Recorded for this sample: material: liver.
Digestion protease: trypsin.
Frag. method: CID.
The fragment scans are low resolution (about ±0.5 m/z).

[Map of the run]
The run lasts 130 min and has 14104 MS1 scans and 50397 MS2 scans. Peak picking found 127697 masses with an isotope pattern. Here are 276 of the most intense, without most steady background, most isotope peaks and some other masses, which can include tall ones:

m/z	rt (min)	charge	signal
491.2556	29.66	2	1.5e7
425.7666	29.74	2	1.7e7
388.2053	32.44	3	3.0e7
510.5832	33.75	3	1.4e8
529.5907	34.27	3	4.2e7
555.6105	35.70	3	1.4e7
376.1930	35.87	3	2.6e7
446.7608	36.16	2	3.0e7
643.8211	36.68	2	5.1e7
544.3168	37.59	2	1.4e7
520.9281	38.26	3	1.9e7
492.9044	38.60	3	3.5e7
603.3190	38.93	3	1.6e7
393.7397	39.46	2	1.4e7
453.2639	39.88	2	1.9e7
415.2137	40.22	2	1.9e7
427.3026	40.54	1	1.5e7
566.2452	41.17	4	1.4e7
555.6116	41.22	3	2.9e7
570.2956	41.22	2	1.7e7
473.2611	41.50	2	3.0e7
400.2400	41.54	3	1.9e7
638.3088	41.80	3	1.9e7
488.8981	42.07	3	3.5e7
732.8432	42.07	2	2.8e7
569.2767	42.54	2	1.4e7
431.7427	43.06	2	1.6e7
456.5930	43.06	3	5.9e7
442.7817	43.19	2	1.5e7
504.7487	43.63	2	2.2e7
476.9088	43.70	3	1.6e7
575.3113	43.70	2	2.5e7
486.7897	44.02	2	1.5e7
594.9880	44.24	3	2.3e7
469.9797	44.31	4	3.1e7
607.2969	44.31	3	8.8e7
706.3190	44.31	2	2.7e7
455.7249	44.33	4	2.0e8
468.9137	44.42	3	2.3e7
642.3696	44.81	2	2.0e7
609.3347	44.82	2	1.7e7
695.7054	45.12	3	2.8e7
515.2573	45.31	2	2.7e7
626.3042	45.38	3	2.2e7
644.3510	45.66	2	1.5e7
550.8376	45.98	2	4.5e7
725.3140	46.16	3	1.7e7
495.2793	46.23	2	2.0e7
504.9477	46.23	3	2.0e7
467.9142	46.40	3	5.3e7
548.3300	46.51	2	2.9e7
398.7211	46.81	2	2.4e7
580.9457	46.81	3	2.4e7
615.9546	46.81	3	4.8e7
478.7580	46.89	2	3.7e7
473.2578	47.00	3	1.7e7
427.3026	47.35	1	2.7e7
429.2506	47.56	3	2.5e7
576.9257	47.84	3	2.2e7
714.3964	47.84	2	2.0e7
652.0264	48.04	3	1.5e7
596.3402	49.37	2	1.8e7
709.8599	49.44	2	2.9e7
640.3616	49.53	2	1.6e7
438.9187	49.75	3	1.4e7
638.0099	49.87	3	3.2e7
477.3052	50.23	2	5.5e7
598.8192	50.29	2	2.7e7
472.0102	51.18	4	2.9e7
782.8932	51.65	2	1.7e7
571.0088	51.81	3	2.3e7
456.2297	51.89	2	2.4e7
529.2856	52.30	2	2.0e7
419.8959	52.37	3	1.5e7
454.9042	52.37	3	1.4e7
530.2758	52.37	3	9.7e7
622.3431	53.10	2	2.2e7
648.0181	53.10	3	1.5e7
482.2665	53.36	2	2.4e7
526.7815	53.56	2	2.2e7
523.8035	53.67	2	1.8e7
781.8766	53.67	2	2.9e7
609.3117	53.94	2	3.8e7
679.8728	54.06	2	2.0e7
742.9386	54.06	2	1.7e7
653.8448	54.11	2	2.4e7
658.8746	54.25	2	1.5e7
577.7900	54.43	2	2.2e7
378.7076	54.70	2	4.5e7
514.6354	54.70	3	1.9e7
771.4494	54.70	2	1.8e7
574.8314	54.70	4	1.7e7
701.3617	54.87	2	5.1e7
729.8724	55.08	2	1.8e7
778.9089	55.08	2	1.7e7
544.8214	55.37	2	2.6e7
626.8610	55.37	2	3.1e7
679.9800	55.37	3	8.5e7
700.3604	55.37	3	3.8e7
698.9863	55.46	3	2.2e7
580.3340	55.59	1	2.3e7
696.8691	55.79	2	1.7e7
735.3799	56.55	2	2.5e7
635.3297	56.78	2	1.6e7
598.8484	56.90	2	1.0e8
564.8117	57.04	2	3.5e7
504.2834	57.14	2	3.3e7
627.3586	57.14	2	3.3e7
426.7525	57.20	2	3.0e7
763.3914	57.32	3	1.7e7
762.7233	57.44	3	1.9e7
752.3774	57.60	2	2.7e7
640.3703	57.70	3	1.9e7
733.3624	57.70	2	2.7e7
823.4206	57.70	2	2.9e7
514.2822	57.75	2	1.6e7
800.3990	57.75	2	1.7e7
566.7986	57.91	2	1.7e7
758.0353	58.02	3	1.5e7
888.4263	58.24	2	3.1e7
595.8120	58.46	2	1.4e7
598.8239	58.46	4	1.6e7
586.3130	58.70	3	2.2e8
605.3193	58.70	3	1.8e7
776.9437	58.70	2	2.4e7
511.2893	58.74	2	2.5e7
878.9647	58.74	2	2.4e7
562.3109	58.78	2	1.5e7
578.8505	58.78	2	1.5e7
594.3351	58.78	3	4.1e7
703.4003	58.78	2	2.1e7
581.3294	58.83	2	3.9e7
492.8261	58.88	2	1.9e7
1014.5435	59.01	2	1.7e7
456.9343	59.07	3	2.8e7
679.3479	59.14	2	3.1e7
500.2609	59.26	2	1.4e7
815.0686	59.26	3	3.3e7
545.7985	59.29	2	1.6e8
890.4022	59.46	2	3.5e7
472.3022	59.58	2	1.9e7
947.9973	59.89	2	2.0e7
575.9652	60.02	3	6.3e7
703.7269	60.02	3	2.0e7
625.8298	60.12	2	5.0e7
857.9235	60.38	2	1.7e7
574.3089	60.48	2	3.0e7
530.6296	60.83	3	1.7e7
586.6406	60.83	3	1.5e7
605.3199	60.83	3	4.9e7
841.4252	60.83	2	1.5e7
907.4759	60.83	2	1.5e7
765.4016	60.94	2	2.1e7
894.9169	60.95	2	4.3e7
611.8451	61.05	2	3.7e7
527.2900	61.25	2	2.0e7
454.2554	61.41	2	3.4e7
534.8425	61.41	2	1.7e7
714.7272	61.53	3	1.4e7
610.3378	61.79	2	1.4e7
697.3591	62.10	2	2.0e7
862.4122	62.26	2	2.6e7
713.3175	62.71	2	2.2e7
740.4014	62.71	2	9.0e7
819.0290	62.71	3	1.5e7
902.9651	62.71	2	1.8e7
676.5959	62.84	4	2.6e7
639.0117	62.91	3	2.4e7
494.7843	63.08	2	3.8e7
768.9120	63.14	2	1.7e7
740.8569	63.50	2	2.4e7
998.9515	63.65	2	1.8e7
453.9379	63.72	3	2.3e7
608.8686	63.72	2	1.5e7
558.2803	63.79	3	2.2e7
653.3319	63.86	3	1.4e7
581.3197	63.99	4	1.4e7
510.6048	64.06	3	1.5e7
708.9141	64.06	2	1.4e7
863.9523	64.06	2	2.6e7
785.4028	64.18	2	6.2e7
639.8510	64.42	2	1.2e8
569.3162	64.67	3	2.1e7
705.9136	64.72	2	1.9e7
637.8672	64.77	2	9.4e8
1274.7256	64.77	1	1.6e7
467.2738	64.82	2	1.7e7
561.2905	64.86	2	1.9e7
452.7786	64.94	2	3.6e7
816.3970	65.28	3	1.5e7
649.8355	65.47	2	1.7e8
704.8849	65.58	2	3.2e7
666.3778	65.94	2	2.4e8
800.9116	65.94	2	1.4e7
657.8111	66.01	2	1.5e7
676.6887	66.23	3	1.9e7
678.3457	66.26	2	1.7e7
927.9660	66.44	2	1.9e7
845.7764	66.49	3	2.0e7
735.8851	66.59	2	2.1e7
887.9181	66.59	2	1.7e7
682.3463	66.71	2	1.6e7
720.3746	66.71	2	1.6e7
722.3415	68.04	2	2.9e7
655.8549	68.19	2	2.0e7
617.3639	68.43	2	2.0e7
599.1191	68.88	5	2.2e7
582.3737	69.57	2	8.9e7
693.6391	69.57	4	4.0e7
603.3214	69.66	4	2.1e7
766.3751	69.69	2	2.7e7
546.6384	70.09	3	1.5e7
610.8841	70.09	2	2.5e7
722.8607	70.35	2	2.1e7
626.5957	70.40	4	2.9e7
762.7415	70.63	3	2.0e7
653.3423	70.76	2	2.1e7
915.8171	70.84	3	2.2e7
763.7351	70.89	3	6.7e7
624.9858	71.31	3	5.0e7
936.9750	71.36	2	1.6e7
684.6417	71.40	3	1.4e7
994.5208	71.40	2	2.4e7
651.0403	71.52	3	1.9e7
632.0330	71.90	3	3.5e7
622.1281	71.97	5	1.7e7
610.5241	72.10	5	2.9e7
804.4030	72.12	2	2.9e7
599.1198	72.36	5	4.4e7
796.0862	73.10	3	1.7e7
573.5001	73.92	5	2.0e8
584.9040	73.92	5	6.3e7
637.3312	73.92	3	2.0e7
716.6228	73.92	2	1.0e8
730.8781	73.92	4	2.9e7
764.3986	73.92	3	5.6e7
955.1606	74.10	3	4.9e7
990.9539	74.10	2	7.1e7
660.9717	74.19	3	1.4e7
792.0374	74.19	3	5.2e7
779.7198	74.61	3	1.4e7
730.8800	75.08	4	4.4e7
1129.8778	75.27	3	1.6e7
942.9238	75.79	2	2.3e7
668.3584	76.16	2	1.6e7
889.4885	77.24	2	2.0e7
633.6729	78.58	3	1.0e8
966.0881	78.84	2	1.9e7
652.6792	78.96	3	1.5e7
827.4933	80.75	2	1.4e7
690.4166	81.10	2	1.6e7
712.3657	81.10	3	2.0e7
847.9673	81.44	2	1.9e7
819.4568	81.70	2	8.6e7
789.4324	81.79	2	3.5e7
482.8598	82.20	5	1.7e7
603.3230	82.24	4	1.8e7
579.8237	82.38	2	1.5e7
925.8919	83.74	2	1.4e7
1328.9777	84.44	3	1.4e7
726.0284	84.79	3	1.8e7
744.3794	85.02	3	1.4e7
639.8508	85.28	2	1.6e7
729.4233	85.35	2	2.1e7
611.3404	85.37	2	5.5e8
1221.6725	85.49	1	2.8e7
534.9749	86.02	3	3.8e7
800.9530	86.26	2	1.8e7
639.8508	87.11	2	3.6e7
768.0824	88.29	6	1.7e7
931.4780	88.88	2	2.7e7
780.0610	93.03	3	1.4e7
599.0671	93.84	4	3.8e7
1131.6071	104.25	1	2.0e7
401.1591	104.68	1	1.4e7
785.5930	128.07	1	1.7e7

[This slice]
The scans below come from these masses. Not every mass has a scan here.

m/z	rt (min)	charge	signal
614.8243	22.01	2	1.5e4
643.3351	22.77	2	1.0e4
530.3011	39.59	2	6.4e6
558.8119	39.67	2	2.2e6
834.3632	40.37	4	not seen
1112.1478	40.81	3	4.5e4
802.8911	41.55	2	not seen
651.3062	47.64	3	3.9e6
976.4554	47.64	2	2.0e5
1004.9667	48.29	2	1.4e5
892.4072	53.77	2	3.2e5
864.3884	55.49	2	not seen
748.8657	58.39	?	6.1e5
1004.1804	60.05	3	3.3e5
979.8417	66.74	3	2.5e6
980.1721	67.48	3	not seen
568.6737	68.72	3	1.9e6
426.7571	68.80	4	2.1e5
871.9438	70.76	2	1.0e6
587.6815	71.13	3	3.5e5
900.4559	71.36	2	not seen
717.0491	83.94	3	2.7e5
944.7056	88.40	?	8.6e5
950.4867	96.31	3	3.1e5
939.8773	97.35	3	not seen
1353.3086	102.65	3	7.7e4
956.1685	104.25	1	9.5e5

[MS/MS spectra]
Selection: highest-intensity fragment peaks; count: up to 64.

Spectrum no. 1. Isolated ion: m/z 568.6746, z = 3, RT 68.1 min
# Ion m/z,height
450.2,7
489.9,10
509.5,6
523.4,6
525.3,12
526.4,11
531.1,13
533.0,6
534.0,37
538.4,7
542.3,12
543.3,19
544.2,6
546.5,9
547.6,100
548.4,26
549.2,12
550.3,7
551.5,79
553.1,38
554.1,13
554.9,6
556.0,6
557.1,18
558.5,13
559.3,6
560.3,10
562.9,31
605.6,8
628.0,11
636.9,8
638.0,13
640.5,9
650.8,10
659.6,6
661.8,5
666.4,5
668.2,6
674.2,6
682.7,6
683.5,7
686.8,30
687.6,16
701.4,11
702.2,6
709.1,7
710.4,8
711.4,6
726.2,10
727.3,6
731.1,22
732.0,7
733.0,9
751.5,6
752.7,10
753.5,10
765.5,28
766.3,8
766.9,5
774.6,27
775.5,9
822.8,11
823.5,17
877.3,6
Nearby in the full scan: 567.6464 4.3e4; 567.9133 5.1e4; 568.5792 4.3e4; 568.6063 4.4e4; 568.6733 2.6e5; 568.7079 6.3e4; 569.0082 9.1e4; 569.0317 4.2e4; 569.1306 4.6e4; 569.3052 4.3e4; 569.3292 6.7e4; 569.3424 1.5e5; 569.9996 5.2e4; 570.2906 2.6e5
Possible identities:
  RSPALIALRYLFQR (confidence 0.99)
Annotated peaks: 534.0 = y8++ | 765.5 = b13++ or y13-H2O++ | 774.6 = y13++ | 731.1 = y12++ | 628.0 = b11++ | 701.4 = b12++ | 489.9 = b9++ | 726.2 = y5+ | 450.2 = y3+

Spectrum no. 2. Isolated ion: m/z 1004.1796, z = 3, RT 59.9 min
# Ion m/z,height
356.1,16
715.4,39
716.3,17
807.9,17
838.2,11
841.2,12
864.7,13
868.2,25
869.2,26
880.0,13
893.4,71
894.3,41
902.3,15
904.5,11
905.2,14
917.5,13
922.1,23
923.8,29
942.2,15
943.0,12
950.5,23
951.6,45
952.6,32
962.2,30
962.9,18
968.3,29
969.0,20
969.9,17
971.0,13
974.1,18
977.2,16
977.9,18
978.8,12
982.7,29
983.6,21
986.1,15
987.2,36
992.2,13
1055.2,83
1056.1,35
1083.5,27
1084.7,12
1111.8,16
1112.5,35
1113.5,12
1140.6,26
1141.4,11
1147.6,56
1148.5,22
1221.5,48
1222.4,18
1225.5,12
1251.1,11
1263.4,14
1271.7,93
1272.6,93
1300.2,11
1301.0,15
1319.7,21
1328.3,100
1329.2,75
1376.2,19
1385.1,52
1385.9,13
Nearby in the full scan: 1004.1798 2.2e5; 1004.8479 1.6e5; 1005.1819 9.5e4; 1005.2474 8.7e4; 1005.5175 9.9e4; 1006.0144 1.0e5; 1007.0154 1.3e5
Possible identities:
  (+57.02)-GQILTM(+15.99)ANPIIGNGGAPDTTARDELGLNK (confidence 0.30)
Annotated peaks: 1328.3 = y26++ | 1271.7 = y25++ | 1055.2 = y21++ | 893.4 = y18++ | 1147.6 = y23++ | 1385.1 = y27++ | 1221.5 = y24++ | 715.4 = y13++ | 923.8 = y27+++ | 807.9 = y16++ | 356.1 = b3+ or y3-H2O+ | 902.3 = b8+

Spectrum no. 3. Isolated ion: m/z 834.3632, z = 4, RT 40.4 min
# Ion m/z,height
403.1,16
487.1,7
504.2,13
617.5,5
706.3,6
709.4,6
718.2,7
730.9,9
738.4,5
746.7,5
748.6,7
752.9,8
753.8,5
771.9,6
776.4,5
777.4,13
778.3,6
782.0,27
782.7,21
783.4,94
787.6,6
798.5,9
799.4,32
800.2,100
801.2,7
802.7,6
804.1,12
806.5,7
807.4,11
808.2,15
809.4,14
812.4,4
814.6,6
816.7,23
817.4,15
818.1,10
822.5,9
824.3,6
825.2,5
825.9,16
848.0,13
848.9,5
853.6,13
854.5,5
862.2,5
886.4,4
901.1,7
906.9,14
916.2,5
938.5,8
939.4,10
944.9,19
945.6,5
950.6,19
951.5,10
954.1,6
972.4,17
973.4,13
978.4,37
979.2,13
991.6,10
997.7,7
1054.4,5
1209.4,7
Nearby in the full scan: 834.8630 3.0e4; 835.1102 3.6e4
Possible identities:
  (+57.02)-AADAHVDAHYYEQNEQPTGTC(+57.02)AAC(+57.02)ITGGNR (confidence 0.20)
  AADAH(+57.02)VDAHYYEQNEQPTGTC(+57.02)AAC(+57.02)ITGGNR (confidence 0.05)
The site of the modification is ambiguous.
Annotated peaks under the best match: 978.4 = b26+++ | 782.7 = y15++ | 950.6 = b16++ | 403.1 = y4+ | 808.2 = b8+ | 906.9 = b24+++ | 777.4 = y7+ | 504.2 = y5+ | 853.6 = b23+++ | 487.1 = y5-NH3+ | 778.3 = y7+ isotope | 617.5 = y6+ | 886.4 = b15++

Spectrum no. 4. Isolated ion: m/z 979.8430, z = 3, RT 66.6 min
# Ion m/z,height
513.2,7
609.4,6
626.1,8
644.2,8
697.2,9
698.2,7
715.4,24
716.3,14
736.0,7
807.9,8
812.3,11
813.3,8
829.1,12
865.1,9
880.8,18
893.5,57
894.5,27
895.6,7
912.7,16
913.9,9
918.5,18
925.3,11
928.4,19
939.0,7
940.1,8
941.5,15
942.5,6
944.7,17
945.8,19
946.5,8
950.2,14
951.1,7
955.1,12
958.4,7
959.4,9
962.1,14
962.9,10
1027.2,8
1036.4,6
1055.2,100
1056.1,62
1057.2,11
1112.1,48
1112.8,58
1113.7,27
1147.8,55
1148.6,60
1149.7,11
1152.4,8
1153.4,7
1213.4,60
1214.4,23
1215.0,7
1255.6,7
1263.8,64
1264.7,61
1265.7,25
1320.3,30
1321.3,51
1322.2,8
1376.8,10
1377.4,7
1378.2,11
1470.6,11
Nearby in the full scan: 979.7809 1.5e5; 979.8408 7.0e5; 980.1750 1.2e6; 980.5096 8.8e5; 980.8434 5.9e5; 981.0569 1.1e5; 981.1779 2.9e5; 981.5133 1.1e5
Possible identities:
  GQILTMANPIIGNGGAPDTTARDELGLNK (confidence 0.90)
Annotated peaks: 1055.2 = y21++ | 1263.8 = y25++ | 1213.4 = y24++ | 893.5 = y18++ | 1147.8 = y23++ | 1112.1 = y22++ | 1320.3 = y26++ | 715.4 = b7+ | 880.8 = y26+++ | 918.5 = y27+++ | 944.7 = y8+ | 950.2 = y19++ | 716.3 = b7+ isotope | 962.1 = b20++ | 1376.8 = y27++ | 865.1 = y17++ | 644.2 = b6+ | 807.9 = y16++ | 513.2 = b5+ | 609.4 = y11++

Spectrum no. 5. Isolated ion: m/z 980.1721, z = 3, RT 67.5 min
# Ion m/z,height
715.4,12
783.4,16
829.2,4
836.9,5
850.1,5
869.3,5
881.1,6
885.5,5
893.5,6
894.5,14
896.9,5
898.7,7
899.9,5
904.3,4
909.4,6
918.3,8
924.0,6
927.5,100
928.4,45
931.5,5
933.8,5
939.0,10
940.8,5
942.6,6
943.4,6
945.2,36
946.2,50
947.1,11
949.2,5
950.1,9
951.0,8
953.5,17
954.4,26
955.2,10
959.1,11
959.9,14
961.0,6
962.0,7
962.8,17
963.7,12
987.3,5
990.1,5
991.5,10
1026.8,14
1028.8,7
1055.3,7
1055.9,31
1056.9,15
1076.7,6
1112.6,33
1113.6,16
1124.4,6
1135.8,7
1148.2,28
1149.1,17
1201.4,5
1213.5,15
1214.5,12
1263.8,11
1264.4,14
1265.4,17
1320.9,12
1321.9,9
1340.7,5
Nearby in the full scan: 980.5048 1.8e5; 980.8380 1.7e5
Possible identities:
  GQILTMAN(+0.98)PIIGNGGAPDTTARDELGLNK (confidence 0.35)
  GQILTMANPIIGN(+0.98)GGAPDTTARDELGLNK (confidence 0.30)
  GQILTMANPIIGNGGAPDTTARDELGLN(+0.98)K (confidence 0.10)
The site of the modification is ambiguous.
Annotated peaks under the best match: 927.5 = b9+ | 928.4 = b9+ isotope | 1112.6 = y22++ | 1148.2 = y23++ | 962.8 = b20++ | 953.5 = b20-H2O++ | 1213.5 = y24++ | 1264.4 = y25++ | 1320.9 = y26++ | 715.4 = b7+ | 950.1 = y19++ | 909.4 = b9-H2O+ | 893.5 = y18++

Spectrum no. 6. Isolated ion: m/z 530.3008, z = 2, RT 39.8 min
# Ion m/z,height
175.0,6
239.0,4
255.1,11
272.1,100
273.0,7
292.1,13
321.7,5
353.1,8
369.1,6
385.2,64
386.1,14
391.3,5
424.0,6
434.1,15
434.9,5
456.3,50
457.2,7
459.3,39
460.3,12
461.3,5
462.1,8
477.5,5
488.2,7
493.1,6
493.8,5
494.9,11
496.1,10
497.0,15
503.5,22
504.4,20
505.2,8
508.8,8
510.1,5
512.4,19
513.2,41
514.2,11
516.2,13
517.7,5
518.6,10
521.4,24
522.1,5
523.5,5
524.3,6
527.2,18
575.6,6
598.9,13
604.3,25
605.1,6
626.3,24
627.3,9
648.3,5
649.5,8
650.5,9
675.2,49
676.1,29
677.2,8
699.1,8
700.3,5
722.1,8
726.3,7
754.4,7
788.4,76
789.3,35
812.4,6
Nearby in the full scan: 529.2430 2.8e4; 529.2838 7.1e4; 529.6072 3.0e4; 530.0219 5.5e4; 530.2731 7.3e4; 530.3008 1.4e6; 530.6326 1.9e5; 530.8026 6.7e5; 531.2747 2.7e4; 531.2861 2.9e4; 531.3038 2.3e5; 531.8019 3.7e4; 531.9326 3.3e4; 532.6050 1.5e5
Possible identities:
  AAYQVAALPR (confidence 0.99)
Annotated peaks: 272.1 = y2+ | 788.4 = b8+ | 385.2 = y3+ | 456.3 = y4+ | 675.2 = b7+ | 459.3 = y8++ | 789.3 = b8+ isotope | 604.3 = b6+ | 626.3 = y6+ | 521.4 = precursor-H2O++ | 527.2 = y5+ | 434.1 = b4+ | 386.1 = y3+ isotope | 516.2 = b5-NH3+ | 255.1 = y2-NH3+ | 494.9 = y9++ | 627.3 = y6+ isotope | 457.2 = y4+ isotope | 754.4 = y7+ | 175.0 = y1+ | 605.1 = b6+ isotope | 434.9 = b4+ isotope

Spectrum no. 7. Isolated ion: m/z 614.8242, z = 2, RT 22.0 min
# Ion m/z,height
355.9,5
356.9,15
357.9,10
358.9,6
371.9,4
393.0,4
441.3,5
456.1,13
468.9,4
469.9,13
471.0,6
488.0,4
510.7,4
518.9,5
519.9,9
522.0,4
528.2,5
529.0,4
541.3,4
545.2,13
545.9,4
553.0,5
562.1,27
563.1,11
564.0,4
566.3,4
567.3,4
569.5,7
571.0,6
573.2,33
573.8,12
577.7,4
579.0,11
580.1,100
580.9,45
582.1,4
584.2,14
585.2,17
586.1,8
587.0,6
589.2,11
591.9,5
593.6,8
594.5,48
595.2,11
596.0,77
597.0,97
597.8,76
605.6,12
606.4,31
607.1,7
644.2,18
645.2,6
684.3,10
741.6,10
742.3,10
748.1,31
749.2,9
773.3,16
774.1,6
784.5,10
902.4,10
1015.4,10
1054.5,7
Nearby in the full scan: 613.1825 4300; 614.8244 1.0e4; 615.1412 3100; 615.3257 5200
Possible identities:
  GRLEEVGNQAR (confidence 0.99)
Annotated peaks: 644.2 = y6+ | 585.2 = b5+ | 773.3 = y7+ | 456.1 = b4+ | 545.2 = y5+ | 605.6 = precursor-H2O++ | 1015.4 = y9+ | 902.4 = y8+ | 684.3 = b6+ | 586.1 = b5+ isotope | 1054.5 = b10+ | 645.2 = y6+ isotope | 774.1 = y7+ isotope | 528.2 = y5-NH3+

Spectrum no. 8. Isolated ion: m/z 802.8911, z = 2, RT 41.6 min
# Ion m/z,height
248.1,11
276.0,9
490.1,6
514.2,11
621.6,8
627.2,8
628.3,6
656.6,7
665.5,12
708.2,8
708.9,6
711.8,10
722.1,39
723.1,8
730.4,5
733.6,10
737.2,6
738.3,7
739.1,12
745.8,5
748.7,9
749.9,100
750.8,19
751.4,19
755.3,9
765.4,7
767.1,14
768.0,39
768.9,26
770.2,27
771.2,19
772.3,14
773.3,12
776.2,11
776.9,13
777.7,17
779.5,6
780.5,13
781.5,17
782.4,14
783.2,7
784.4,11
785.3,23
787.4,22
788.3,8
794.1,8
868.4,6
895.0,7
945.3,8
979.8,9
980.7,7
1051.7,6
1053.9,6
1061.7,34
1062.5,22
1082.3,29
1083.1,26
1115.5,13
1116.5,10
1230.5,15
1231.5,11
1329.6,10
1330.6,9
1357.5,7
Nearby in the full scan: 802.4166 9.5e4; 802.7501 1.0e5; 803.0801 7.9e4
Possible identities:
  (+57.02)-AFVDSC(+57.02)LQLHETK (confidence 0.35)
Annotated peaks: 1230.5 = y10+ | 1115.5 = y9+ | 739.1 = y12++ | 665.5 = y11++ | 248.1 = y2+ or a2+ | 1231.5 = y10+ isotope | 514.2 = y4+ | 1116.5 = y9+ isotope | 1329.6 = y11+ | 1330.6 = y11+ isotope | 276.0 = b2+ | 755.3 = y6+ | 627.2 = y5+ | 794.1 = precursor-H2O++ | 738.3 = y6-NH3+ | 1357.5 = b11+ | 737.2 = b6+ | 868.4 = y7+ | 490.1 = b4+

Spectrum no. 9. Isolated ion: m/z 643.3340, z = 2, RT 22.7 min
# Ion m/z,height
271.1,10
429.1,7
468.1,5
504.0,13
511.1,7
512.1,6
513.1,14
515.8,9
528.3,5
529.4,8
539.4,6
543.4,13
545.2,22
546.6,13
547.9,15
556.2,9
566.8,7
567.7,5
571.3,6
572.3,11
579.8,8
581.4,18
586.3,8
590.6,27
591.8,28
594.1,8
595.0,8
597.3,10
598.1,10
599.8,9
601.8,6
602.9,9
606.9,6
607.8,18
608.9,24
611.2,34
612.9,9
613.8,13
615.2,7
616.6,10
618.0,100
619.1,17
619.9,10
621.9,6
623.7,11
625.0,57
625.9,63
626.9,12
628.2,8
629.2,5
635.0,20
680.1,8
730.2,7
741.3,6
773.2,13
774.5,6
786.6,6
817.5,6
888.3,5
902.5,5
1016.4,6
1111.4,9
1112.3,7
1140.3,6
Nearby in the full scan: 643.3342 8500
Possible identities:
  (+57.02)-GRLEEVGNQAR (confidence 0.45)
Annotated peaks: 545.2 = y5+ | 513.1 = b4+ | 773.2 = y7+ | 271.1 = b2+ | 556.2 = b10++ | 1111.4 = b10+ | 586.3 = y10++ | 1112.3 = b10+ isotope | 741.3 = b6+ | 528.3 = y5-NH3+ | 902.5 = y8+

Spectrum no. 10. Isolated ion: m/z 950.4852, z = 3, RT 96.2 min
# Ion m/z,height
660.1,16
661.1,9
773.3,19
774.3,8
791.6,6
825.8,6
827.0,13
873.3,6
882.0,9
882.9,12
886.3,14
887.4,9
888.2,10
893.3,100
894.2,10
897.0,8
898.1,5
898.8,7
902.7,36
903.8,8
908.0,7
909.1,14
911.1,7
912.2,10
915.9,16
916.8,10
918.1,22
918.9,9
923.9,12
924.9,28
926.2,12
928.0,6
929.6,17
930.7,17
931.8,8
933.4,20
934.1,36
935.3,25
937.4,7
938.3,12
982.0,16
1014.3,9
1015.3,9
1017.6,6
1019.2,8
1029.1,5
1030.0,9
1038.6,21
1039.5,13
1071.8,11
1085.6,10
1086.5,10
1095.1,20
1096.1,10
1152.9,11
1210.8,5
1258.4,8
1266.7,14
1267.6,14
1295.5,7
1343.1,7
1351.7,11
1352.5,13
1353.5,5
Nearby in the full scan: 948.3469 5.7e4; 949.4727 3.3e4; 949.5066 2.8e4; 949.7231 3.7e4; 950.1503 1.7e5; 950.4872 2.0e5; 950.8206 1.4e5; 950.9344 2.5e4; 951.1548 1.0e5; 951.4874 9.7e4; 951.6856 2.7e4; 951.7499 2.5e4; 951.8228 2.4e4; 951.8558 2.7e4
Possible identities:
  LPRDDLC(+57.02)QYVTSSDLAQILDDLGIK as its M+1 isotope (confidence 0.90)
Annotated peaks: 918.1 = b16++ | 1038.6 = b18++ | 1095.1 = b19++ | 773.3 = y7+ | 982.0 = b17++ | 660.1 = y6+ | 886.3 = y8+ | 1266.7 = b22++ | 926.2 = y17++ | 1351.7 = b24++ | 1085.6 = y10+ | 1014.3 = y9+ | 661.1 = y6+ isotope | 887.4 = y8+ isotope | 774.3 = y7+ isotope | 873.3 = b15-H2O++ | 825.8 = b14++

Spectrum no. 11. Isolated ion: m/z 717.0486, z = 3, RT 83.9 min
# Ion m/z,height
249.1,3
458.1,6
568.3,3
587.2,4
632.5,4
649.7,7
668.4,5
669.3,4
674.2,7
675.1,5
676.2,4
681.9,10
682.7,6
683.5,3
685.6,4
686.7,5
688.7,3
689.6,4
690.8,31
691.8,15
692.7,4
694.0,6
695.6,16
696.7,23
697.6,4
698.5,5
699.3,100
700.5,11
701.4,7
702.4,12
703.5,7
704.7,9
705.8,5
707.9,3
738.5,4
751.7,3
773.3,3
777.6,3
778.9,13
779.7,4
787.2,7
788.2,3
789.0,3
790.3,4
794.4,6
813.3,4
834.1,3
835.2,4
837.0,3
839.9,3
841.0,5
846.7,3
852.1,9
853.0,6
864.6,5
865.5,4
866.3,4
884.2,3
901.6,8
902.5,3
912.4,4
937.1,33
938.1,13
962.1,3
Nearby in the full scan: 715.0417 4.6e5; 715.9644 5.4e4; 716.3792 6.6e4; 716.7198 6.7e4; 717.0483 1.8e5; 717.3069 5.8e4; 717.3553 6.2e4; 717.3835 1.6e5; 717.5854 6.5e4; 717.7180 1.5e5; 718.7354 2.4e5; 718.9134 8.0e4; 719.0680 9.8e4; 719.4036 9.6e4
Possible identities:
  YLAVDSPFLKEVLSEPWR (confidence 0.99)
Annotated peaks: 937.1 = y16++ | 702.4 = y11++ | 681.9 = b12++ | 852.1 = y14++ | 674.2 = y5+ | 787.2 = y6+ | 458.1 = y3+ | 794.4 = y13++ | 587.2 = y4+ | 249.1 = a2+ | 788.2 = y6+ isotope

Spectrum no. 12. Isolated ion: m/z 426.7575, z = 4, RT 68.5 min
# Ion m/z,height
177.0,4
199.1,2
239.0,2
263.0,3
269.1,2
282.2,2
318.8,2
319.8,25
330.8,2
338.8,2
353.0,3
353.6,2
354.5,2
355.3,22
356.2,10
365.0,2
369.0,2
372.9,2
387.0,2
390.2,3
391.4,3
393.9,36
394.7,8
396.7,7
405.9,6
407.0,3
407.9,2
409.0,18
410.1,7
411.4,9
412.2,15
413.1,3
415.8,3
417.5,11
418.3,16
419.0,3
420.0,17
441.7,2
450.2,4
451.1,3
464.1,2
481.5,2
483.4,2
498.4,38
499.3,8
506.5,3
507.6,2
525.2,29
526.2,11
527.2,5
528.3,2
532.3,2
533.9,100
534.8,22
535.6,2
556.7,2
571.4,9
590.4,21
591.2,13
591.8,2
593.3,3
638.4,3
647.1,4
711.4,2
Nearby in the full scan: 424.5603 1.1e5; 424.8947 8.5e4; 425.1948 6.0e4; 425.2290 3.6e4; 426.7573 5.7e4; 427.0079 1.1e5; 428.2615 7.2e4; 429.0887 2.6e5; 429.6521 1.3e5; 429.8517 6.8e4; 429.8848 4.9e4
Possible identities:
  RSPALIALRYLFQR (confidence 0.99)
Annotated peaks: 533.9 = y8++ | 498.4 = y7++ | 393.9 = y9+++ | 525.2 = b5+ | 319.8 = b6++ | 355.3 = b7++ | 590.4 = y9++ | 412.2 = b4+ | 526.2 = b5+ isotope | 571.4 = b10++ | 647.1 = y10++ | 450.2 = y3+ | 413.1 = b4+ isotope | 638.4 = b6+

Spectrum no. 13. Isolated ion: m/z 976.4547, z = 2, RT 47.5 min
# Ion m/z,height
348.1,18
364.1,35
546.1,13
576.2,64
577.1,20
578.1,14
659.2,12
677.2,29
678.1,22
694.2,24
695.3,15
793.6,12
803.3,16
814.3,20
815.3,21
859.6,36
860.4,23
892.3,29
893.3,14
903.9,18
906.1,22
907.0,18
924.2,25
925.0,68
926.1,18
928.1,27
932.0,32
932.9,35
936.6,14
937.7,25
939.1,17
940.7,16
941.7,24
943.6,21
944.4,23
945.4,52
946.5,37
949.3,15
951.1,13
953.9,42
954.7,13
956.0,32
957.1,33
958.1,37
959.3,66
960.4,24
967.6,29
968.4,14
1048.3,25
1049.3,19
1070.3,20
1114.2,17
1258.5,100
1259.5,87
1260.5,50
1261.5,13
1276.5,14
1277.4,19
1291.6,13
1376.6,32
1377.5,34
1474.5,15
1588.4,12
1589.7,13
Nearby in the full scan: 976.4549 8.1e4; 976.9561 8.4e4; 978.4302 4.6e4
Possible identities:
  AYLMSQPLAYHTPDC(+57.02)GK (confidence 0.99)
Annotated peaks: 1258.5 = y11+ | 1259.5 = y11+ isotope | 576.2 = y5+ | 859.6 = y15++ | 364.1 = y3+ | 1377.5 = b12+ isotope | 1376.6 = b12+ | 967.6 = precursor-H2O++ | 677.2 = y6+ or b6-NH3+ | 1048.3 = y9+ | 694.2 = b6+ | 814.3 = y7+ | 577.1 = y5+ isotope | 1049.3 = y9+ isotope | 348.1 = b3+ | 659.2 = y6-H2O+

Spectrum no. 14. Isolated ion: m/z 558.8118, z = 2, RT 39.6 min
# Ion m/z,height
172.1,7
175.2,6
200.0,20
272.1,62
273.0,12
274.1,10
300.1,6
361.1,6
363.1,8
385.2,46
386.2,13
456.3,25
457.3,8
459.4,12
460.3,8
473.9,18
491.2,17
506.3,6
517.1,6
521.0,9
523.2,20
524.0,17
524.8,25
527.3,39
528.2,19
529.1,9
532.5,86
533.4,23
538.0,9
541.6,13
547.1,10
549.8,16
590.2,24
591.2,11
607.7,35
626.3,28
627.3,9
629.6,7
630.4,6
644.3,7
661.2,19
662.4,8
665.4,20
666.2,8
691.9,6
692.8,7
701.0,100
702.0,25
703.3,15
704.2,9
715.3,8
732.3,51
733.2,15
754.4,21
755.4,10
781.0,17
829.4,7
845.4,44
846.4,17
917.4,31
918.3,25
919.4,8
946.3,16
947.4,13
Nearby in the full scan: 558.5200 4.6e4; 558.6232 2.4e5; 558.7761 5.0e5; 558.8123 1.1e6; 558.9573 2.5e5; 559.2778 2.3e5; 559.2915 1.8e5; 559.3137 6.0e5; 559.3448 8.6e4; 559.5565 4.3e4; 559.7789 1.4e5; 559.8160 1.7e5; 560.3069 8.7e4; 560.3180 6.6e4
Relative to scan 6, the neutral mass is about 57.02 Da heavier. The peaks in common include that scan's y1+, y2+, y3+, y4+, y5+, y6+, y7+ and y8++. Shifted by that mass: scan 6's b4+ to 491.2, b6+ to 661.2, b7+ to 732.3, b8+ to 845.4.
Possible identities:
  (+57.02)-AAYQVAALPR (confidence 0.65)
Annotated peaks: 272.1 = y2+ | 732.3 = b7+ | 385.2 = y3+ | 845.4 = b8+ | 527.3 = y5+ | 917.4 = y8+ | 626.3 = y6+ | 456.3 = y4+ | 590.2 = b5+ | 754.4 = y7+ | 200.0 = b2+ | 661.2 = b6+ | 846.4 = b8+ isotope | 491.2 = b4+ | 549.8 = precursor-H2O++ | 733.2 = b7+ isotope | 386.2 = y3+ isotope | 459.4 = y8++ | 591.2 = b5+ isotope | 755.4 = y7+ isotope | 627.3 = y6+ isotope | 662.4 = b6+ isotope | 363.1 = b3+ | 457.3 = y4+ isotope | 715.3 = b7-NH3+ | 172.1 = a2+ | 644.3 = b6-NH3+ | 175.2 = y1+

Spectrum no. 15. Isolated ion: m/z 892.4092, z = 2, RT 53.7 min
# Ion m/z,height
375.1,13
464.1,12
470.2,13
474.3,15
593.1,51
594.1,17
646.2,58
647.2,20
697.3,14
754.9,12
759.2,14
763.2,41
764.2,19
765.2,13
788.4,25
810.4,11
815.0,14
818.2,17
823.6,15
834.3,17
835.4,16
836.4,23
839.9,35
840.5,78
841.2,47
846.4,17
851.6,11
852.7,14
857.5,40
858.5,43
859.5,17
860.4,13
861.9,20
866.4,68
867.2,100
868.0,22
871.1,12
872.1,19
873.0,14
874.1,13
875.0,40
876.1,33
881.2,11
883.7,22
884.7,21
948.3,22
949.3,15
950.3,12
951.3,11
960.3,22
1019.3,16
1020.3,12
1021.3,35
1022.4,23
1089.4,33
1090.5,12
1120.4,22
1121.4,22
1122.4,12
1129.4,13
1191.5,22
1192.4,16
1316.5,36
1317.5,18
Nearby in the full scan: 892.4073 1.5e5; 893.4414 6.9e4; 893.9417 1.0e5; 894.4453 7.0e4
Possible identities:
  (+57.02)-AFTTWTANAGIEEC(+57.02)R (confidence 0.70)
Annotated peaks: 646.2 = b5-H2O+ | 593.1 = y4+ | 763.2 = y6+ | 1021.3 = b9+ | 1022.4 = b9+ isotope | 836.4 = b7+ | 1120.4 = y10+ | 948.3 = y8+ | 1191.5 = b11+ | 647.2 = b5-H2O+ isotope | 764.2 = y6+ isotope | 594.1 = y4+ isotope | 834.3 = y7+ | 818.2 = b7-H2O+ | 1192.4 = b11+ isotope | 1019.3 = y9+ | 949.3 = y8+ isotope | 765.2 = b6+ | 464.1 = y3+ | 1020.3 = y9+ isotope | 754.9 = y13++

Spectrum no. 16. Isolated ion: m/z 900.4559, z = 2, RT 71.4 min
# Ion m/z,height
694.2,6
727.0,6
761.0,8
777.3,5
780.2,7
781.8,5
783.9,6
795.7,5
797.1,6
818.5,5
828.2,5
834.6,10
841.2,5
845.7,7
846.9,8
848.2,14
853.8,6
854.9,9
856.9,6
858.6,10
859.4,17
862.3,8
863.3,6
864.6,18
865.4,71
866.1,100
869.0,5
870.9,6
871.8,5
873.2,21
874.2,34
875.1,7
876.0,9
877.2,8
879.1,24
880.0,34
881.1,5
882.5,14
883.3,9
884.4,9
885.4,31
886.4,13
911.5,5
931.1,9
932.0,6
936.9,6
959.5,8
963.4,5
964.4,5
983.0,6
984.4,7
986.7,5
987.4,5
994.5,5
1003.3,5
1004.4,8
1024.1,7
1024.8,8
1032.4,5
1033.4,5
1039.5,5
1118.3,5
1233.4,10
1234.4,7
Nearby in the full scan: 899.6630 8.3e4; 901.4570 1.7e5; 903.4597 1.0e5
Possible identities:
  (+57.02)-SPVLLDDPVLC(+57.02)AMANK (confidence 0.30)
Annotated peaks: 1233.4 = y11+ | 1234.4 = y11+ isotope | 694.2 = y6+

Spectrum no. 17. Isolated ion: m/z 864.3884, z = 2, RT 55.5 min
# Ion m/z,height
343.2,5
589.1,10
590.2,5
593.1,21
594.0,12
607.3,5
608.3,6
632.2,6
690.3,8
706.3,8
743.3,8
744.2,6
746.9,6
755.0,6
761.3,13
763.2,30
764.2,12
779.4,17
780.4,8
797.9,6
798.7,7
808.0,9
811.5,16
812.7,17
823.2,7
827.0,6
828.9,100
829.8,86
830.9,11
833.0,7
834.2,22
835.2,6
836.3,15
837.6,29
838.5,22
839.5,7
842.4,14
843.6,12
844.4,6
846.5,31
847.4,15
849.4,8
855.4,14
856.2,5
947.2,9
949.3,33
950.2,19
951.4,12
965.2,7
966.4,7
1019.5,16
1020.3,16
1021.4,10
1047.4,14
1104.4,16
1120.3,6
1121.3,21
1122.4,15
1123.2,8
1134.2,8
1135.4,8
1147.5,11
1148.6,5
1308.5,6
Possible identities:
  AFTTWTAN(+0.98)AGIEEC(+57.02)R (confidence 0.98)
Annotated peaks: 828.9 = y14++ | 949.3 = y8+ | 763.2 = y6+ | 834.2 = y7+ | 1121.3 = y10+ | 593.1 = y4+ | 950.2 = y8+ isotope | 779.4 = b7+ | 1104.4 = y10-NH3+ | 1020.3 = y9+ | 1122.4 = y10+ isotope | 855.4 = precursor-H2O++ | 761.3 = b7-H2O+ | 764.2 = y6+ isotope | 589.1 = b5-H2O+ | 1021.4 = y9+ isotope | 947.2 = b9-H2O+ | 780.4 = b7+ isotope | 690.3 = b6-H2O+ | 1135.4 = b11+ | 706.3 = y5+ | 965.2 = b9+ | 835.2 = y7+ isotope | 607.3 = b5+

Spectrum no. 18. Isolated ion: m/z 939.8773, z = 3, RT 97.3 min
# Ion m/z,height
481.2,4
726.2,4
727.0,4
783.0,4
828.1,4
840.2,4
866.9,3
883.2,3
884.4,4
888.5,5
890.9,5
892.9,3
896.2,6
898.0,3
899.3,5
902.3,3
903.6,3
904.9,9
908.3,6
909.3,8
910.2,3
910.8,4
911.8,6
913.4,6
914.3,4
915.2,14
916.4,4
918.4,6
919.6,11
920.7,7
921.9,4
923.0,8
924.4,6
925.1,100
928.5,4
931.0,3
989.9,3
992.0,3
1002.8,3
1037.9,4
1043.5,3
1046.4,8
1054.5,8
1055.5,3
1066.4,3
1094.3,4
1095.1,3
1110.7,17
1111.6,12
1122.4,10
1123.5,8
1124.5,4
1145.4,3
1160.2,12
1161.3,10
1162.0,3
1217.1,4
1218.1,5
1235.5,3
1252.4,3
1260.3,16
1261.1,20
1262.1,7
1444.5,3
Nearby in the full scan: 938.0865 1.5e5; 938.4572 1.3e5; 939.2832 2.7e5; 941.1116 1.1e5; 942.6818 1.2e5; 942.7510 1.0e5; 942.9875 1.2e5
Possible identities:
  (+57.02)-LQSLVESQDLVISLLPYVLHPVVAK (confidence 0.35)
Annotated peaks: 1110.7 = y20++ | 1260.3 = y23++ | 1160.2 = y21++ | 1122.4 = y10+ | 1123.5 = y10+ isotope | 924.4 = b8-H2O+ | 1002.8 = y18++

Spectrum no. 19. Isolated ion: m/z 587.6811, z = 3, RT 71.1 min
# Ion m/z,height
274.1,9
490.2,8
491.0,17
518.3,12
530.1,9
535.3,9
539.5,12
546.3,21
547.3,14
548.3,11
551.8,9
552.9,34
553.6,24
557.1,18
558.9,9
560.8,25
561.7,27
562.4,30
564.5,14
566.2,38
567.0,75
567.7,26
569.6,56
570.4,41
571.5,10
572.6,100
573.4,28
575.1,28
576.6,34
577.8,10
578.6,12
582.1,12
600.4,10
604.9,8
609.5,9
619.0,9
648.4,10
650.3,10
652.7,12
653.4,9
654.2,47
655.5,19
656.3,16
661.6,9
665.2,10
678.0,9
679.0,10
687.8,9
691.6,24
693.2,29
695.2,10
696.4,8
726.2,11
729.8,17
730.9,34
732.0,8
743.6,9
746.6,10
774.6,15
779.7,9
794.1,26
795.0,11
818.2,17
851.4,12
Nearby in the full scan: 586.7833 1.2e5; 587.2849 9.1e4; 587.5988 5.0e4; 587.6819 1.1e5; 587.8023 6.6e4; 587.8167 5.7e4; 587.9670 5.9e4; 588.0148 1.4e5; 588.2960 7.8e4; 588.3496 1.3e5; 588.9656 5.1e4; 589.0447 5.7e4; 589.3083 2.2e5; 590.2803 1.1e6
Possible identities:
  (+57.02)-RSPALIALRYLFQR (confidence 0.40)
Annotated peaks: 730.9 = y12++ | 794.1 = b13++ | 774.6 = y13++ | 518.3 = b9++ | 726.2 = y5+

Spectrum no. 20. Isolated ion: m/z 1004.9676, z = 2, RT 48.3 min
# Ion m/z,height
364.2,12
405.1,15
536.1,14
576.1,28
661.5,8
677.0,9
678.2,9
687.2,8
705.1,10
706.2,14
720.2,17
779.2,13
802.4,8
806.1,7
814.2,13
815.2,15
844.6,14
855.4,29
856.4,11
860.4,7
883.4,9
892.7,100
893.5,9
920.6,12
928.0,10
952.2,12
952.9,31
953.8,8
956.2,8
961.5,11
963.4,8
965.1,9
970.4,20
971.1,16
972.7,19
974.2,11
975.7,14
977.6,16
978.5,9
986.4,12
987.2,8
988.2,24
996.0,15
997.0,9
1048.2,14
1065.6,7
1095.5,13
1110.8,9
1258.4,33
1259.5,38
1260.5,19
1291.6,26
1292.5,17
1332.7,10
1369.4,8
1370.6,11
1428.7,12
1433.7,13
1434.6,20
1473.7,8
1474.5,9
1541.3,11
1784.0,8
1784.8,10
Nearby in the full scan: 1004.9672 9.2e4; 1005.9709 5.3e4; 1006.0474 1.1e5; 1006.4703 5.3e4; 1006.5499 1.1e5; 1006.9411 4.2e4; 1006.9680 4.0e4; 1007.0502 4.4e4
Against scan 13, the neutral mass is about 57.03 Da heavier. Recurring here: scan 13's y3+, y5+, y7+, y9+ and y11+. Moved by the same mass: scan 13's b3+ to 405.1, b12+ to 1433.7.
Possible identities:
  (+57.02)-AYLMSQPLAYHTPDC(+57.02)GK (confidence 0.75)
Annotated peaks: 1258.4 = y11+ | 576.1 = y5+ | 405.1 = b3+ | 996.0 = precursor-H2O++ | 1048.2 = y9+ | 536.1 = b4+ | 1433.7 = b12+ | 814.2 = y7+ | 364.2 = y3+ | 1332.7 = b11+ | 1473.7 = y13+

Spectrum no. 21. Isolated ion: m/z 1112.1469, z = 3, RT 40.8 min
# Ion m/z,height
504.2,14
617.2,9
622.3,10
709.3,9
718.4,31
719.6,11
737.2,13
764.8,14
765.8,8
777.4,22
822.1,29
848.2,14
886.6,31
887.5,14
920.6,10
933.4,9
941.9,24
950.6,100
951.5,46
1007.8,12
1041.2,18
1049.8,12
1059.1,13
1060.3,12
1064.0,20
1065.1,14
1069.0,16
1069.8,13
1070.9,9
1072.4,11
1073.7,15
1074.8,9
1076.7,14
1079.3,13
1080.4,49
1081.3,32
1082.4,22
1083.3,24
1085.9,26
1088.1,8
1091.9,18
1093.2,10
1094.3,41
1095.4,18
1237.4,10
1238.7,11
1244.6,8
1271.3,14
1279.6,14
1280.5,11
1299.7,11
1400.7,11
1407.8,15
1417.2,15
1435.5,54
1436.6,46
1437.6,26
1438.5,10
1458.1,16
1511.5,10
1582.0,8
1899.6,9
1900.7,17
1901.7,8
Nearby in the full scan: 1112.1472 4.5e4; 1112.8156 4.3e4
Possible identities:
  (+57.02)-AADAHVDAHYYEQNEQPTGTC(+57.02)AAC(+57.02)ITGGNR (confidence 0.25)
  AADAH(+57.02)VDAHYYEQNEQPTGTC(+57.02)AAC(+57.02)ITGGNR (confidence 0.05)
The site of the modification is ambiguous.
Annotated peaks under the best match: 950.6 = b16++ | 1435.5 = y14+ | 1080.4 = a10+ | 1436.6 = y14+ isotope | 886.6 = b15++ | 718.4 = y14++ | 822.1 = b14++ | 777.4 = y7+ | 1069.0 = b19-H2O++ | 848.2 = y8+ | 764.8 = b13++ | 504.2 = y5+ | 1279.6 = b23++ | 737.2 = b7+ | 1079.3 = y10+ | 1049.8 = b18++ | 1400.7 = b12+ | 1299.7 = y23++ | 622.3 = b6+ | 1237.4 = y12+ | 617.2 = y6+ | 1899.6 = b16+

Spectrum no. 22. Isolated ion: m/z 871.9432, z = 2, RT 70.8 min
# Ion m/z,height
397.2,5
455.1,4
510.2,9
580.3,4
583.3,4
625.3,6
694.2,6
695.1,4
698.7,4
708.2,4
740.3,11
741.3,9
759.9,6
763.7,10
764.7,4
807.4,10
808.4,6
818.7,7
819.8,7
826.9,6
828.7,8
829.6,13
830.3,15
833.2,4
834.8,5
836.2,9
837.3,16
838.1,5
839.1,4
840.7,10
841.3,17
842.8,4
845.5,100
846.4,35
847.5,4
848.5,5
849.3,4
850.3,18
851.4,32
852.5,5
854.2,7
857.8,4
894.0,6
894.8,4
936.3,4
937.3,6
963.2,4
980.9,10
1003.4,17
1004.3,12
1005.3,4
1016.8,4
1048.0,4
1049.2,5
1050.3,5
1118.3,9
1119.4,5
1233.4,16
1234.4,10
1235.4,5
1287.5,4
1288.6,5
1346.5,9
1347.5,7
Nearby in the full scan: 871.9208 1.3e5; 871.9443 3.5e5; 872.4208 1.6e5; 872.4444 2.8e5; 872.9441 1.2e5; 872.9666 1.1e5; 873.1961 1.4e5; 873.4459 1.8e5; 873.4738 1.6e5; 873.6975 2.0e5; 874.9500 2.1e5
Possible identities:
  SPVLLDDPVLC(+57.02)AMANK (confidence 0.99)
Annotated peaks: 1003.4 = y9+ | 837.3 = b8+ | 1233.4 = y11+ | 1004.3 = y9+ isotope | 740.3 = b7+ | 807.4 = y7+ | 1234.4 = y11+ isotope | 510.2 = b5+ | 1346.5 = y12+ | 1118.3 = y10+ | 1347.5 = y12+ isotope | 694.2 = y6+ | 625.3 = b6+ | 808.4 = y7+ isotope | 838.1 = b8+ isotope | 397.2 = b4+ | 1119.4 = y10+ isotope | 936.3 = b9+

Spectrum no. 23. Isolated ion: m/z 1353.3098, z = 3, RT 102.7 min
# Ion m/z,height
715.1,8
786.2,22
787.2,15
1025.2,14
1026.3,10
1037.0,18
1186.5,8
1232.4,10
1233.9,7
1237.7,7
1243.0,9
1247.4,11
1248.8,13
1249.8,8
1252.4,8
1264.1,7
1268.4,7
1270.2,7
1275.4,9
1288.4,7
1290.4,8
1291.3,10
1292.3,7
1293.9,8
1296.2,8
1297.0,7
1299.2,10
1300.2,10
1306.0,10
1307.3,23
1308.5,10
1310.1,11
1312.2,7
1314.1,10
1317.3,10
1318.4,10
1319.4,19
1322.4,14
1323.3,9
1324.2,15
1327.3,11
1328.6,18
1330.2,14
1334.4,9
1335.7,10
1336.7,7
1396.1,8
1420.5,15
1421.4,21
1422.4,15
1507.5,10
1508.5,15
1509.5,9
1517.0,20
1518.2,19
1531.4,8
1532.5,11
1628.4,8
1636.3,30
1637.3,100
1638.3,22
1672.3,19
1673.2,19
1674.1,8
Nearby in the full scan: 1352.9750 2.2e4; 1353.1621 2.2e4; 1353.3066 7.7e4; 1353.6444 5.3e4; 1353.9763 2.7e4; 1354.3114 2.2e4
Possible identities:
  ESQEQLAPLSDDFLLDALSQDFSSPANISSLEFEDAK as its M+1 isotope (confidence 0.85)
Annotated peaks: 1636.3 = y30++ | 786.2 = b7+ | 1517.0 = b28++ | 1319.4 = b24++ | 1420.5 = y13+ | 1025.2 = y9+ | 1310.1 = b24-H2O++ | 1299.2 = y24++ | 1026.3 = y9+ isotope | 1507.5 = y14+ | 1275.4 = b23++ | 1531.4 = y28++ | 1186.5 = y22++ | 1252.4 = y11+ | 715.1 = b6+

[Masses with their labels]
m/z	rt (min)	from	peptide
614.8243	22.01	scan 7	GRLEEVGNQAR
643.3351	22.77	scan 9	(+57.02)-GRLEEVGNQAR (only a guess)
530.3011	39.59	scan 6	AAYQVAALPR
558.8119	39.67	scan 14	(+57.02)-AAYQVAALPR (uncertain)
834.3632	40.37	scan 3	(+57.02)-AADAHVDAHYYEQNEQPTGTC(+57.02)AAC(+57.02)ITGGNR (only a guess)
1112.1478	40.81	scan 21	(+57.02)-AADAHVDAHYYEQNEQPTGTC(+57.02)AAC(+57.02)ITGGNR (only a guess)
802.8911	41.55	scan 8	(+57.02)-AFVDSC(+57.02)LQLHETK (only a guess)
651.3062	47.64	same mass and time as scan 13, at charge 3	AYLMSQPLAYHTPDC(+57.02)GK
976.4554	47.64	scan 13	AYLMSQPLAYHTPDC(+57.02)GK
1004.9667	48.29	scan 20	(+57.02)-AYLMSQPLAYHTPDC(+57.02)GK (uncertain)
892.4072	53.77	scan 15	(+57.02)-AFTTWTANAGIEEC(+57.02)R (uncertain)
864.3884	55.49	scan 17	AFTTWTAN(+0.98)AGIEEC(+57.02)R
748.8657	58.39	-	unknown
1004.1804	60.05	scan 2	(+57.02)-GQILTM(+15.99)ANPIIGNGGAPDTTARDELGLNK (only a guess)
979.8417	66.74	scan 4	GQILTMANPIIGNGGAPDTTARDELGLNK
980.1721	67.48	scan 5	GQILTMAN(+0.98)PIIGNGGAPDTTARDELGLNK (only a guess)
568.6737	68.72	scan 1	RSPALIALRYLFQR
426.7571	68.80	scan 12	RSPALIALRYLFQR
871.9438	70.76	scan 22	SPVLLDDPVLC(+57.02)AMANK
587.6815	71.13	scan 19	(+57.02)-RSPALIALRYLFQR (only a guess)
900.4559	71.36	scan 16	(+57.02)-SPVLLDDPVLC(+57.02)AMANK (only a guess)
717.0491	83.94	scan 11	YLAVDSPFLKEVLSEPWR
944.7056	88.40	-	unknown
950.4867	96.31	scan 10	LPRDDLC(+57.02)QYVTSSDLAQILDDLGIK as its M+1 isotope
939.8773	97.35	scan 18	(+57.02)-LQSLVESQDLVISLLPYVLHPVVAK (only a guess)
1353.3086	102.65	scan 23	ESQEQLAPLSDDFLLDALSQDFSSPANISSLEFEDAK as its M+1 isotope
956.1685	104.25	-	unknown